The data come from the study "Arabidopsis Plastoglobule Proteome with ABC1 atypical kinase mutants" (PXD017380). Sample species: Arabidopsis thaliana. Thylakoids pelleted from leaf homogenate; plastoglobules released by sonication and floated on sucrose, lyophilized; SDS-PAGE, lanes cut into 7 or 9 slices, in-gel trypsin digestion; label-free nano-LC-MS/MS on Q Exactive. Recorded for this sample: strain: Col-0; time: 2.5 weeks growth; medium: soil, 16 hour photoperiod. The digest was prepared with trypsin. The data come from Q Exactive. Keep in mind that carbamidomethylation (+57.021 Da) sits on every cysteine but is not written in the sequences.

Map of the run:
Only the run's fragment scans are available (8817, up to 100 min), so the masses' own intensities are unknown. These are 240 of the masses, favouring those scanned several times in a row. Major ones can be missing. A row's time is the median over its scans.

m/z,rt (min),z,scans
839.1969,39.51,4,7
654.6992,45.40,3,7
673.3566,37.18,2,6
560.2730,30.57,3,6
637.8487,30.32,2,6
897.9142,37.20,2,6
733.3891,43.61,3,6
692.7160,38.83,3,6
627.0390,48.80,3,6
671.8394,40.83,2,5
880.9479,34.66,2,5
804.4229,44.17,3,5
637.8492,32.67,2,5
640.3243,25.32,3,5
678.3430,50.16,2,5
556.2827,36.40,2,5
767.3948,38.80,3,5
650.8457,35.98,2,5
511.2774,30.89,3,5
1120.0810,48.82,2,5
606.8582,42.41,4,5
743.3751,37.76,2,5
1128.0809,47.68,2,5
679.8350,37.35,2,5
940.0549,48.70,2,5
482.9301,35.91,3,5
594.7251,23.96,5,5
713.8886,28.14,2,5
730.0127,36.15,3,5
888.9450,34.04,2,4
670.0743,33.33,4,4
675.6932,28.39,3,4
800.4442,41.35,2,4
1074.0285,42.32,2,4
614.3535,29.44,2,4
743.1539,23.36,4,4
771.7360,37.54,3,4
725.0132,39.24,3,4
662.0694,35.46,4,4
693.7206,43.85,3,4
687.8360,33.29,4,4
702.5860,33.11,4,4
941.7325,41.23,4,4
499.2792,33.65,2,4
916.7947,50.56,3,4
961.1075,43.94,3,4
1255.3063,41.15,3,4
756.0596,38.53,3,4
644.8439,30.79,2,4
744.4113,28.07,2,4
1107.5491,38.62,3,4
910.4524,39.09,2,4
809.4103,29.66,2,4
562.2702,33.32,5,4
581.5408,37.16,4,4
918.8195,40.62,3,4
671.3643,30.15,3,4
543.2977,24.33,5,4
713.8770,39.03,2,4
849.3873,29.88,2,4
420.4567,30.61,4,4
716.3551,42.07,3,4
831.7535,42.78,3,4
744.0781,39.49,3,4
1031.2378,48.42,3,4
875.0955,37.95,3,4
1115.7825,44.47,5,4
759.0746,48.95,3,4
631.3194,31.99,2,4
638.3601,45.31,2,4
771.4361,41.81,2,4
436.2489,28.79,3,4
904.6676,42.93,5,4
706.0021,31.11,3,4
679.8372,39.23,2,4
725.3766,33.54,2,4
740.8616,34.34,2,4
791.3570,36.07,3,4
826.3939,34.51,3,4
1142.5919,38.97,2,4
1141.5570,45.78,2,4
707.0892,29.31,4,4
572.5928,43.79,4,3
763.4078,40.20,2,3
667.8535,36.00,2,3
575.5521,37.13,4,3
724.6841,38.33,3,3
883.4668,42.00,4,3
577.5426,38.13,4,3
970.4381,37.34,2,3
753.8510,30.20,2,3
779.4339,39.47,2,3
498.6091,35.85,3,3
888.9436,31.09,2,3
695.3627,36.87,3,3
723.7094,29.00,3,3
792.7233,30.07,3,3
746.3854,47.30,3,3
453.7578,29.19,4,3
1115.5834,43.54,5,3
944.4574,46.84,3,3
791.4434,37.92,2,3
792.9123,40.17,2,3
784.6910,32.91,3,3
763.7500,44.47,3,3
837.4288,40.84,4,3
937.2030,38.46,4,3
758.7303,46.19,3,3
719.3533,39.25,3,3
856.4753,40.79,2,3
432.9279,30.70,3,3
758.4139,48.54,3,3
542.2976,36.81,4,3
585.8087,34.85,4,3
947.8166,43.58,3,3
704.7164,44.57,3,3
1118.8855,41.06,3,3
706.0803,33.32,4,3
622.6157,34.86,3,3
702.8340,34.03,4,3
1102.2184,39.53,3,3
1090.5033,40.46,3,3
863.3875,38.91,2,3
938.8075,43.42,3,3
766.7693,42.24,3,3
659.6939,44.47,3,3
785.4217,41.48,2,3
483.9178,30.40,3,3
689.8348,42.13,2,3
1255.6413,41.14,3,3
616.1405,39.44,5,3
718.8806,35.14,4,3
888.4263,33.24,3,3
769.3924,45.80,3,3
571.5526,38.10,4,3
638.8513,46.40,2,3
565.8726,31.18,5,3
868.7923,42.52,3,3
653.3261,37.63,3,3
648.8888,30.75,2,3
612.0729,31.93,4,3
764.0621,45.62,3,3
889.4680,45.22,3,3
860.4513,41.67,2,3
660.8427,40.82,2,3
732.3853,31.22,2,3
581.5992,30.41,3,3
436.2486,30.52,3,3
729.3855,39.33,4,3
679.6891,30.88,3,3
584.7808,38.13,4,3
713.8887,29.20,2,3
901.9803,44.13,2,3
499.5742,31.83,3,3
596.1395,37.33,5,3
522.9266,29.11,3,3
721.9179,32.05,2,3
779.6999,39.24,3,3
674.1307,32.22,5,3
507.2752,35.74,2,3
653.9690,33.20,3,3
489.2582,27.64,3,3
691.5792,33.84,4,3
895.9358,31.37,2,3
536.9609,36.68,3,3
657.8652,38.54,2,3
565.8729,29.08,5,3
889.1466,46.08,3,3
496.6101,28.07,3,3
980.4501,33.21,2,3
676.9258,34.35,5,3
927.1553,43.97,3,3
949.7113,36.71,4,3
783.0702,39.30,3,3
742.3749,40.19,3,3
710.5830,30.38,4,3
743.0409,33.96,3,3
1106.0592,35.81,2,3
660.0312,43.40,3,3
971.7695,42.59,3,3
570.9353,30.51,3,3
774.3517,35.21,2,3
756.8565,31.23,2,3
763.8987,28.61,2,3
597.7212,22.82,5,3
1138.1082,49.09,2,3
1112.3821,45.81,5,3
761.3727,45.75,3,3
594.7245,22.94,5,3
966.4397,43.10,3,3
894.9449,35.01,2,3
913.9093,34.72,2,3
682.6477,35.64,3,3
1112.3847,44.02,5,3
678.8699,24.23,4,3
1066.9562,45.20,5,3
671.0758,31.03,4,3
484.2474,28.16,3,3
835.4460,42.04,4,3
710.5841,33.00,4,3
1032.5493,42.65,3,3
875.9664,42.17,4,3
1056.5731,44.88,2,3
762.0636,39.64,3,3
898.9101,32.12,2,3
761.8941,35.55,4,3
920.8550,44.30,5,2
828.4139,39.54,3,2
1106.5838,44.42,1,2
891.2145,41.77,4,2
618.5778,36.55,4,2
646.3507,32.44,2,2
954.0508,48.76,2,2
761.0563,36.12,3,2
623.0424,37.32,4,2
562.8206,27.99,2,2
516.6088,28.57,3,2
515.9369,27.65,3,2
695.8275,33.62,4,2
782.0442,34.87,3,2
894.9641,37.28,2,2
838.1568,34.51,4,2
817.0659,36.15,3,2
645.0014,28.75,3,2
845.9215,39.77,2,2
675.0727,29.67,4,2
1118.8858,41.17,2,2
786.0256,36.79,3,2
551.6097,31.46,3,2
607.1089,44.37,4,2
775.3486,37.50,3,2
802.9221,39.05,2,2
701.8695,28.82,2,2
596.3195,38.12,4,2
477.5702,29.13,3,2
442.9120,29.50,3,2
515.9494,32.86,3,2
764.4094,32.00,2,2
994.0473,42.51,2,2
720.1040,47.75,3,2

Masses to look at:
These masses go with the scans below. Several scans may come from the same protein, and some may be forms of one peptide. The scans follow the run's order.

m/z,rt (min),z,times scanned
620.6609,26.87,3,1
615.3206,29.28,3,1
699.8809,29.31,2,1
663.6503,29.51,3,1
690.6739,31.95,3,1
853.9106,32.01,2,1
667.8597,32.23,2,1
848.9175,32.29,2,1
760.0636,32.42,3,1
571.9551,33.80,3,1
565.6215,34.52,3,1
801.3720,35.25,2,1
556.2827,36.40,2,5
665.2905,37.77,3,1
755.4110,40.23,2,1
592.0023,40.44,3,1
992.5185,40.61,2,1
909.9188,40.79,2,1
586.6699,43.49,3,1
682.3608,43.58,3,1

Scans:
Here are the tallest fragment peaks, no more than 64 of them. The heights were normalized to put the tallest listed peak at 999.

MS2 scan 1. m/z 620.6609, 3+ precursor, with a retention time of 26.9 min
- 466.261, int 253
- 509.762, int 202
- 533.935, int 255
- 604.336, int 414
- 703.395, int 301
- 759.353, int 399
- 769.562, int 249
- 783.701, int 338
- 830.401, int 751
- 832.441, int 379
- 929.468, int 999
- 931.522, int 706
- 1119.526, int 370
Leading candidate: KAEAETEAVVEVAKEEK
How sure: highly likely, 90%
From: Probable nucleolar protein 5-2 (NOP5-2, Q9MAB3)
Peak identities: 604.336 y5; 703.395 y6; 832.441 y7; 931.522 y8; 466.261 y8 2+; 759.353 b7; 830.401 b8; 929.468 b9

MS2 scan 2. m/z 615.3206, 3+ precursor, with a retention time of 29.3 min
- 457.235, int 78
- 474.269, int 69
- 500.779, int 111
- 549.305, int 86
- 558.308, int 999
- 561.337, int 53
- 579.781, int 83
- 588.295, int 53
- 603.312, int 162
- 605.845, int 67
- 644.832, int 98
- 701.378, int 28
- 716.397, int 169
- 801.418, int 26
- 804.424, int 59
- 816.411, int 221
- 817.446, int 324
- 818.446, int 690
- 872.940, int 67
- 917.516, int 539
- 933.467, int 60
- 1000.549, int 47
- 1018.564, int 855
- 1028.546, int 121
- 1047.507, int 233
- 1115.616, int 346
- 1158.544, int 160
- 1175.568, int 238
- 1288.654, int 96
Leading candidate: VLDDLIQNENETANKK
How sure: almost certain, 99%
From: Tripeptidyl-peptidase 2 (TPP2, F4JVN6)
Peak identities: 561.337 y5; 804.424 y7; 933.467 y8; 1047.507 y9; 1175.568 y10; 588.295 y10 2+; 1288.654 y11; 644.832 y11 2+; 701.378 y12 2+; 816.411 y14 2+; 872.940 y15 2+; 1158.544 y10-NH3; 579.781 y10-NH3 2+
Another precursor seems to contribute: IPTVTIEQAQK [z=2] - 474.269 y4; 603.312 y5; 716.397 y6; 817.446 y7

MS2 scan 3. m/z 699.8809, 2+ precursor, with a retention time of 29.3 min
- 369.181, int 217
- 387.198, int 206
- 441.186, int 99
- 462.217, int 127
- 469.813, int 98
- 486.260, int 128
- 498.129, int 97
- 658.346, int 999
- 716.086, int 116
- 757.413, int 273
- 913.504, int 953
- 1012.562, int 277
Leading candidate: GTDLVEDVVINPK
How sure: about even, 60%
Other candidates: anything else, about even, 40%
From: Paired amphipathic helix protein Sin3-like 1 (SNL1, Q9SRH9), if the peptide is right
Peak identities: 913.504 y8; 1012.562 y9; 486.260 b5; 369.181 b4-H2O

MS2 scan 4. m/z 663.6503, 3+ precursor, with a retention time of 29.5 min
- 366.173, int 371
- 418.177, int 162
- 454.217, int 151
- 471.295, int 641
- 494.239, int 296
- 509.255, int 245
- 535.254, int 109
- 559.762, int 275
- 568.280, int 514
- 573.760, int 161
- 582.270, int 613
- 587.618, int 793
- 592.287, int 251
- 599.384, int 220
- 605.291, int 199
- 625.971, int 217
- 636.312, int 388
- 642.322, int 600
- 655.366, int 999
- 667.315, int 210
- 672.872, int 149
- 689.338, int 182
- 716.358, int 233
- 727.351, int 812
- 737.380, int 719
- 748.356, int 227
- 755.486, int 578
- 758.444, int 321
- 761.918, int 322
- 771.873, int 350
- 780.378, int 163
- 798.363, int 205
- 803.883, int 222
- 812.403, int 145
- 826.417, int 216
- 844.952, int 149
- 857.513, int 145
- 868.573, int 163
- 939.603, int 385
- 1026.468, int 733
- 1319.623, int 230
Leading candidate: LDHQVNFGDHVAM[Oxidation]FGSAK
How sure: highly likely, 90%
From: Phosphoglucan, water dikinase, chloroplastic (GWD3, Q6ZY51)
Peak identities: 727.351 y7; 826.417 y8; 748.356 y14 2+; 366.173 b3; 494.239 b4; 1026.468 b9; 582.270 b10 2+; 667.315 b12 2+; 716.358 y14-CH4SO 2+; 803.883 y15-NH3 2+; 689.338 b6-H2O; 573.760 b10-NH3 2+; 642.322 precursor-CH4SO 3+

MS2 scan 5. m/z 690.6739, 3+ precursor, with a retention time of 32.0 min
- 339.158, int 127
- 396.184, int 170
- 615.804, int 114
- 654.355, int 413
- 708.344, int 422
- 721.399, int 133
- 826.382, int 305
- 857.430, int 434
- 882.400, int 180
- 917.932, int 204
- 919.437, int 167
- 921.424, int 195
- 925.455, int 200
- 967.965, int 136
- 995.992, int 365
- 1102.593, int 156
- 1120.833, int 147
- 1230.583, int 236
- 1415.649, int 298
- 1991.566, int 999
Leading candidate: EINGAGINASFAVHQDVDGR
How sure: highly likely, 90%
From: Ketol-acid reductoisomerase, chloroplastic (At3g58610, Q05758)
Peak identities: 826.382 y7; 925.455 y8; 1230.583 y11; 615.804 y11 2+; 1415.649 y13; 708.344 y13 2+; 857.430 y17 2+; 396.184 b4-H2O

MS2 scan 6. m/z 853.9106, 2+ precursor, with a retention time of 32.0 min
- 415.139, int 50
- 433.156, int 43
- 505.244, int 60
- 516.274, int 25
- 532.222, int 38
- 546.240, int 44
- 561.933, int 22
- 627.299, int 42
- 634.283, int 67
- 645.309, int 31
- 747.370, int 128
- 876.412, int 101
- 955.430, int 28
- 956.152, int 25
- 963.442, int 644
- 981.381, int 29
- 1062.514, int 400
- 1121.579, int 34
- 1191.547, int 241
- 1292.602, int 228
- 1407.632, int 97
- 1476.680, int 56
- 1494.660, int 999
Leading candidate: LVSDTEVSELETNDR
How sure: almost certain, 99%
From: ATP-dependent zinc metalloprotease FTSH 11, chloroplastic/mitochondrial (FTSH11, Q9FGM0)
Peak identities: 505.244 y4; 634.283 y5; 747.370 y6; 876.412 y7; 963.442 y8; 1062.514 y9; 1191.547 y10; 1292.602 y11; 1407.632 y12; 1494.660 y13; 516.274 b5; 645.309 b6; 627.299 b6-H2O; 433.156 int(SDTE)

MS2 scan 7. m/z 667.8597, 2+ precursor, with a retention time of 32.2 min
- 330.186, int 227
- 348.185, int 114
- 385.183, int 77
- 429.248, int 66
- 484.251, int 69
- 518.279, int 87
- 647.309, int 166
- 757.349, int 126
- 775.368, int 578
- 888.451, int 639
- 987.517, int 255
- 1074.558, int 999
Leading candidate: LFSVIQEQQSR
How sure: almost certain, 99%
From: Putative WD-repeat membrane protein (T1J1.5, Q9ZPH3)
Peak identities: 647.309 y5; 775.368 y6; 888.451 y7; 987.517 y8; 1074.558 y9; 429.248 b4-H2O

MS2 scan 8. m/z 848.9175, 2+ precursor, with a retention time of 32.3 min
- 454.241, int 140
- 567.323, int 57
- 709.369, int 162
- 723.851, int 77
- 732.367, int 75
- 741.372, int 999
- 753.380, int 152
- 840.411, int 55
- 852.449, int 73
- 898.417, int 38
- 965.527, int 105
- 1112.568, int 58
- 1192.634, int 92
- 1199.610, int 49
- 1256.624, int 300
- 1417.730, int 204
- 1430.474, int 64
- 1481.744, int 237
Leading candidate: NTPQGSM[Oxidation]LVGEISYGK
How sure: almost certain, 99%
From: Tripeptidyl-peptidase 2 (TPP2, F4JVN6)
Peak identities: 567.323 y5; 753.380 y7; 852.449 y8; 965.527 y9; 1112.568 y10; 1199.610 y11; 1256.624 y12; 1481.744 y14; 741.372 y14 2+; 1417.730 y14-CH4SO; 709.369 y14-CH4SO 2+; 732.367 y14-H2O 2+; 840.411 precursor-NH3 2+

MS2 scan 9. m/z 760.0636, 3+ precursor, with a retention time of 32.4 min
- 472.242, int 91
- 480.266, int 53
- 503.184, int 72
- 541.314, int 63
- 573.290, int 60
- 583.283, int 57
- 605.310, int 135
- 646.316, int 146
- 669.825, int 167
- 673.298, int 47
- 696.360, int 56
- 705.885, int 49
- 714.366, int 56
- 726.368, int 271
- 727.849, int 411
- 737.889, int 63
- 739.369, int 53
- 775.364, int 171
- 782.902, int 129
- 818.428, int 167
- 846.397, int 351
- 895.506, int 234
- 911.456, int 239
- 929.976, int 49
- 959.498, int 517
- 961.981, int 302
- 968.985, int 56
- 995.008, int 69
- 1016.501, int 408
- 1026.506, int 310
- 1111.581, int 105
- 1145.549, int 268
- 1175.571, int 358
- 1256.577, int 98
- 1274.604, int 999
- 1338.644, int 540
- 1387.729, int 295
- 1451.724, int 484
Leading candidate: LIETGEAIIYSEPEKPVM[Oxidation]SR
How sure: almost certain, 99%
From: Leucine--tRNA ligase, cytoplasmic (At1g09620, F4I116)
Peak identities: 605.310 y5; 959.498 y8; 1175.571 y10; 1338.644 y11; 669.825 y11 2+; 1451.724 y12; 726.368 y12 2+; 782.902 y13 2+; 818.428 y14 2+; 911.456 y16 2+; 961.981 y17 2+; 1026.506 y18 2+; 714.366 b7; 541.314 y5-CH4SO; 895.506 y8-CH4SO; 1111.581 y10-CH4SO; 1387.729 y12-CH4SO; 696.360 b7-H2O

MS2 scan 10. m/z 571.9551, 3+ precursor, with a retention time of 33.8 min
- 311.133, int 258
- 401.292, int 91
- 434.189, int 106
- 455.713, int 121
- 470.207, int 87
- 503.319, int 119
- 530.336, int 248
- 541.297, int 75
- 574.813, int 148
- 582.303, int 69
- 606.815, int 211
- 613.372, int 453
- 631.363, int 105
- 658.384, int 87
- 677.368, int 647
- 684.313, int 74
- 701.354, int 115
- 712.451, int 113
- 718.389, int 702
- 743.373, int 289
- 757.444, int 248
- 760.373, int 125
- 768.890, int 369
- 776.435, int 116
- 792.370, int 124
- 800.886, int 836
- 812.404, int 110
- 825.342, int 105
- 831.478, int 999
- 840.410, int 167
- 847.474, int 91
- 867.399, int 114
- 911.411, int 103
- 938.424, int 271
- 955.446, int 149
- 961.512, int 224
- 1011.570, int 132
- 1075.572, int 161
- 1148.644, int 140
Leading candidate: IDCIHNNAVM[Oxidation]ELLR
How sure: almost certain, 99%
From: Probable nucleolar protein 5-2 (NOP5-2, Q9MAB3)
Peak identities: 401.292 y3; 530.336 y4; 677.368 y5; 776.435 y6; 847.474 y7; 961.512 y8; 1075.572 y9; 606.815 y10 2+; 743.373 y12 2+; 800.886 y13 2+; 867.399 b7; 434.189 b7 2+; 938.424 b8; 613.372 y5-CH4SO; 1011.570 y9-CH4SO; 574.813 y10-CH4SO 2+; 768.890 y13-CH4SO 2+; 792.370 y13-NH3 2+

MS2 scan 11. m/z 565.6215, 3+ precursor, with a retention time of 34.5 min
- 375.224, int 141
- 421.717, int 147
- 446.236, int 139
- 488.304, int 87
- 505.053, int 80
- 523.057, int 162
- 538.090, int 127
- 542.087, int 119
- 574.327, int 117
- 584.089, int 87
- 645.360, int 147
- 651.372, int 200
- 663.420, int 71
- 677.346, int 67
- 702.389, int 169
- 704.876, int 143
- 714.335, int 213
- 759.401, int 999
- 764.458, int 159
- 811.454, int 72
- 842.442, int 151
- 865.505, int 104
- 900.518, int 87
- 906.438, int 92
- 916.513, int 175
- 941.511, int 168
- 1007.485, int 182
Leading candidate: FLNALETM[Oxidation]GGADQLAK
How sure: highly likely, 90%
From: Phosphoglucan, water dikinase, chloroplastic (GWD3, Q6ZY51)
Peak identities: 574.327 y5; 645.360 y6; 702.389 y7; 759.401 y8; 906.438 y9; 1007.485 y10; 446.236 b4; 842.442 y9-CH4SO
Another precursor seems to contribute: FKDPENTTLYILDK [z=3] - 375.224 y3; 651.372 y5; 764.458 y6; 865.505 y7

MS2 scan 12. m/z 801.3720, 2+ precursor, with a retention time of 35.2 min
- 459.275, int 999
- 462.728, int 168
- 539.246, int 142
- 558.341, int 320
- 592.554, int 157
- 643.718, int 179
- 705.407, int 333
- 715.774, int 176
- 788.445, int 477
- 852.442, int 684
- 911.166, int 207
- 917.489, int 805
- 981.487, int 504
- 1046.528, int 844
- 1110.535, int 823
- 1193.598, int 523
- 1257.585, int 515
Leading candidate: AGSEFEEM[Oxidation]FVGVGAR
How sure: almost certain, 99%
From: ATP-dependent zinc metalloprotease FTSH 11, chloroplastic/mitochondrial (FTSH11, Q9FGM0)
Peak identities: 459.275 y5; 558.341 y6; 705.407 y7; 852.442 y8; 981.487 y9; 1110.535 y10; 1257.585 y11; 788.445 y8-CH4SO; 917.489 y9-CH4SO; 1046.528 y10-CH4SO; 1193.598 y11-CH4SO

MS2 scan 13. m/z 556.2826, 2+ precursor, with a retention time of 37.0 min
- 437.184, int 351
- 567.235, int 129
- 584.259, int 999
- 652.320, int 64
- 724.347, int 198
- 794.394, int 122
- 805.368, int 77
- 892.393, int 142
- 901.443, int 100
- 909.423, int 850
Leading candidate: NAHNFPLDLA
How sure: highly likely, 85%
Other candidates: anything else, less likely, 15%
From: Photosystem II protein D1 (psbA, P83755)
Peak identities: 437.184 b4; 584.259 b5; 794.394 b7; 909.423 b8; 567.235 b5-NH3; 892.393 b8-NH3

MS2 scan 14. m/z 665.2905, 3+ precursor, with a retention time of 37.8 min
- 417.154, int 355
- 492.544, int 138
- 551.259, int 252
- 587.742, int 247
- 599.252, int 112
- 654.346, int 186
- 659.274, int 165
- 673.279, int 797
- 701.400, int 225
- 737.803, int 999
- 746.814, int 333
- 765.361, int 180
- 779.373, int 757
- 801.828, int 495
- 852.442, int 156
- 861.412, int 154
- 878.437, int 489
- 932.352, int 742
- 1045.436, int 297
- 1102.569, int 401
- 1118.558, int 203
Leading candidate: no reliable match

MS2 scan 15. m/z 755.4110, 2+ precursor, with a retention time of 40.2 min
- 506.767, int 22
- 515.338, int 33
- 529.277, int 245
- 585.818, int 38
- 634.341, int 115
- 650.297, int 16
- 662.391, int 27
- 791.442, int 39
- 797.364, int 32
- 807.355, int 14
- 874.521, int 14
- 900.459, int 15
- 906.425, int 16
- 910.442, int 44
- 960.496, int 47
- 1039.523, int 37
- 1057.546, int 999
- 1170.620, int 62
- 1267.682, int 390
Leading candidate: KNPLW[Oxidation]HLWPFR
How sure: less likely, 15%
Other candidates: KNPLWHLW[Oxidation]PFR, less likely, 10%; KNPLWH[Oxidation]LWPFR, less likely, 5%; anything else, more likely than not, 70%
Same sequence; the site is what is uncertain.
From: RING-type E3 ubiquitin transferase (BTL03, Q8L729), if the peptide is right
Peak identities for the first candidate: 1057.546 y7; 529.277 y7 2+; 1170.620 y8; 585.818 y8 2+; 1267.682 y9; 634.341 y9 2+

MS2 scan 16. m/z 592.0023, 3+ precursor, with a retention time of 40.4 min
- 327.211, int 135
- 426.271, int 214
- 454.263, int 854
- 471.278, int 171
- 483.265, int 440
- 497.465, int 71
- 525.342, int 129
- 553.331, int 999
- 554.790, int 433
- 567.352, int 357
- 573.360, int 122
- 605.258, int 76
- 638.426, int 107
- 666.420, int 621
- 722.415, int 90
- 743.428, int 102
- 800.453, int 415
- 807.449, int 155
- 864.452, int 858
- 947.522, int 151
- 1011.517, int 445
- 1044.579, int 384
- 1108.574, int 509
Leading candidate: VPTGVVIPFGSM[Oxidation]ELALK
How sure: highly likely, 90%
From: Phosphoglucan, water dikinase, chloroplastic (GWD3, Q6ZY51)
Peak identities: 573.360 y5; 864.452 y8; 1011.517 y9; 1108.574 y10; 554.790 y10 2+; 454.263 b5; 553.331 b6; 666.420 b7; 743.428 y7-CH4SO; 800.453 y8-CH4SO; 947.522 y9-CH4SO; 1044.579 y10-CH4SO; 426.271 a5; 525.342 a6; 638.426 a7; 567.352 int(PTGVVI)

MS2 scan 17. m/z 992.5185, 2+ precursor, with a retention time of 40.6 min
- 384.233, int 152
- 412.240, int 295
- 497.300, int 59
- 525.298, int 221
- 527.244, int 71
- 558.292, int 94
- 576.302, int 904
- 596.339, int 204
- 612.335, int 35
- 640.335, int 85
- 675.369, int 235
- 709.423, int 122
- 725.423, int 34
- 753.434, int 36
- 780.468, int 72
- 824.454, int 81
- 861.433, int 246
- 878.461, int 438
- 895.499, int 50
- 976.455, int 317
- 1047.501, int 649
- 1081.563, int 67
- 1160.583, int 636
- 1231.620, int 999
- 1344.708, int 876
Leading candidate: DIPSGGIIALADADVPTSGSK
How sure: almost certain, 99%
From: Phosphoglucan, water dikinase, chloroplastic (GWD3, Q6ZY51)
Peak identities: 576.302 y6; 675.369 y7; 861.433 y9; 976.455 y10; 1047.501 y11; 1160.583 y12; 1231.620 y13; 1344.708 y14; 878.461 y19 2+; 527.244 b6; 640.335 b7; 824.454 b9; 558.292 y6-H2O; 612.335 a7

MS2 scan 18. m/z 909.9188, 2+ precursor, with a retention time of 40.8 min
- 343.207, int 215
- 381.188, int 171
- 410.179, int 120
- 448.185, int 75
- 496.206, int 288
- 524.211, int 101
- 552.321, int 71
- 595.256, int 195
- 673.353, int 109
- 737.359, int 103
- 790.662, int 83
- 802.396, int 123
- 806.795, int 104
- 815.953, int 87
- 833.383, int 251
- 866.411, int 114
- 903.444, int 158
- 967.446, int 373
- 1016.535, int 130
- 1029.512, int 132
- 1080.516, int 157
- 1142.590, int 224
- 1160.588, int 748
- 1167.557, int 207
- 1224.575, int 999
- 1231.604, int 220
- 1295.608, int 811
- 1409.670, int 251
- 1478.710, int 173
Leading candidate: DFFNAGSLTEQLDSM[Oxidation]K
How sure: almost certain, 99%
From: Phosphoglucan, water dikinase, chloroplastic (GWD3, Q6ZY51)
Peak identities: 496.206 y4; 737.359 y6; 967.446 y8; 1080.516 y9; 1167.557 y10; 1224.575 y11; 1295.608 y12; 1409.670 y13; 410.179 b3; 524.211 b4; 595.256 b5; 673.353 y6-CH4SO; 802.396 y7-CH4SO; 903.444 y8-CH4SO; 1160.588 y11-CH4SO

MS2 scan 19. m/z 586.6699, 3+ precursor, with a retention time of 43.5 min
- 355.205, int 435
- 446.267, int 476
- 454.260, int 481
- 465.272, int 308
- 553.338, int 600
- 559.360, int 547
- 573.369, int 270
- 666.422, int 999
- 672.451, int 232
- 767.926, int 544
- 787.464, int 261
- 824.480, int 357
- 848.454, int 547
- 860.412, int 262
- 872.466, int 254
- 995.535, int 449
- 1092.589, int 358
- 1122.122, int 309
Against scan 16, the neutral mass is about 16.00 Da lighter. The peaks in common include scan 16's b5, b6, b7 and y5. Moved by the same mass: scan 16's y8 to 848.454, y9 to 995.535, y10 to 1092.589.
Leading candidate: VPTGVVIPFGSMELALK
How sure: highly likely, 90%
From: Phosphoglucan, water dikinase, chloroplastic (GWD3, Q6ZY51)
Peak identities: 573.369 y5; 848.454 y8; 995.535 y9; 1092.589 y10; 355.205 b4; 454.260 b5; 553.338 b6; 666.422 b7

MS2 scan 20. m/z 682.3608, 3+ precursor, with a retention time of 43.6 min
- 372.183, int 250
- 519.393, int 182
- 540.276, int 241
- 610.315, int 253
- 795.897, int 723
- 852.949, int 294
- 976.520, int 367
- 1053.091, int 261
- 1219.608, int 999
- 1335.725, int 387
Leading candidate: LDLLEEIGWSHLVTYEK
How sure: highly likely, 90%
From: Tripeptidyl-peptidase 2 (TPP2, F4JVN6)
Peak identities: 540.276 y4; 976.520 y8; 1219.608 y10; 610.315 y10 2+; 795.897 y13 2+; 372.183 int(LEE)

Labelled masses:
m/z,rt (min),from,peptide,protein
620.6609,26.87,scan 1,KAEAETEAVVEVAKEEK,NOP5-2
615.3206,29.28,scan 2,VLDDLIQNENETANKK,TPP2
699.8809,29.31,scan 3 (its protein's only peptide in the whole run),GTDLVEDVVINPK (uncertain),"SNL1, if the peptide is right (rests on one peptide)"
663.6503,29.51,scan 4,LDHQVNFGDHVAM[Oxidation]FGSAK,GWD3
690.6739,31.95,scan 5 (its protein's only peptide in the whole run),EINGAGINASFAVHQDVDGR,At3g58610 (rests on one peptide)
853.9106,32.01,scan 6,LVSDTEVSELETNDR,FTSH11
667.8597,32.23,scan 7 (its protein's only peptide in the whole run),LFSVIQEQQSR,T1J1.5 (rests on one peptide)
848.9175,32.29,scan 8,NTPQGSM[Oxidation]LVGEISYGK,TPP2
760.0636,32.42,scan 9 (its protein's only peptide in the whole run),LIETGEAIIYSEPEKPVM[Oxidation]SR,At1g09620 (rests on one peptide)
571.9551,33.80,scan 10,IDCIHNNAVM[Oxidation]ELLR,NOP5-2
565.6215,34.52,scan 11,FLNALETM[Oxidation]GGADQLAK,GWD3
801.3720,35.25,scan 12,AGSEFEEM[Oxidation]FVGVGAR,FTSH11
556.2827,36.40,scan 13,NAHNFPLDLA,psbA
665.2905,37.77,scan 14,unlabelled,-
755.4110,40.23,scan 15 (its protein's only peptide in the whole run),KNPLW[Oxidation]HLWPFR (only a guess),"BTL03, if the peptide is right (rests on one peptide)"
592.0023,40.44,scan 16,VPTGVVIPFGSM[Oxidation]ELALK,GWD3
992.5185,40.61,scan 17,DIPSGGIIALADADVPTSGSK,GWD3
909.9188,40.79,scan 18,DFFNAGSLTEQLDSM[Oxidation]K,GWD3
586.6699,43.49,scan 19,VPTGVVIPFGSMELALK,GWD3
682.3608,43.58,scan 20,LDLLEEIGWSHLVTYEK,TPP2

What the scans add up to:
- Scans 1 and 10: 2 peptides of Probable nucleolar protein 5-2 (NOP5-2, Q9MAB3). These scans cover residues 103-116 and 484-500 of its 533 residues.
- Scans 2, 8 and 20: 3 peptides of Tripeptidyl-peptidase 2 (TPP2, F4JVN6). These scans cover residues 1080-1095, 1329-1344 and 1350-1366 of its 1380 residues.
- Scans 4, 11, 16, 17, 18 and 19: 5 peptides of Phosphoglucan, water dikinase, chloroplastic (GWD3, Q6ZY51). These scans cover residues 80-97, 434-449, 537-552, 859-879 and 908-924 of its 1196 residues.
- Scans 6 and 12: 2 peptides of ATP-dependent zinc metalloprotease FTSH 11, chloroplastic/mitochondrial (FTSH11, Q9FGM0). These scans cover residues 91-105 and 427-441 of its 806 residues.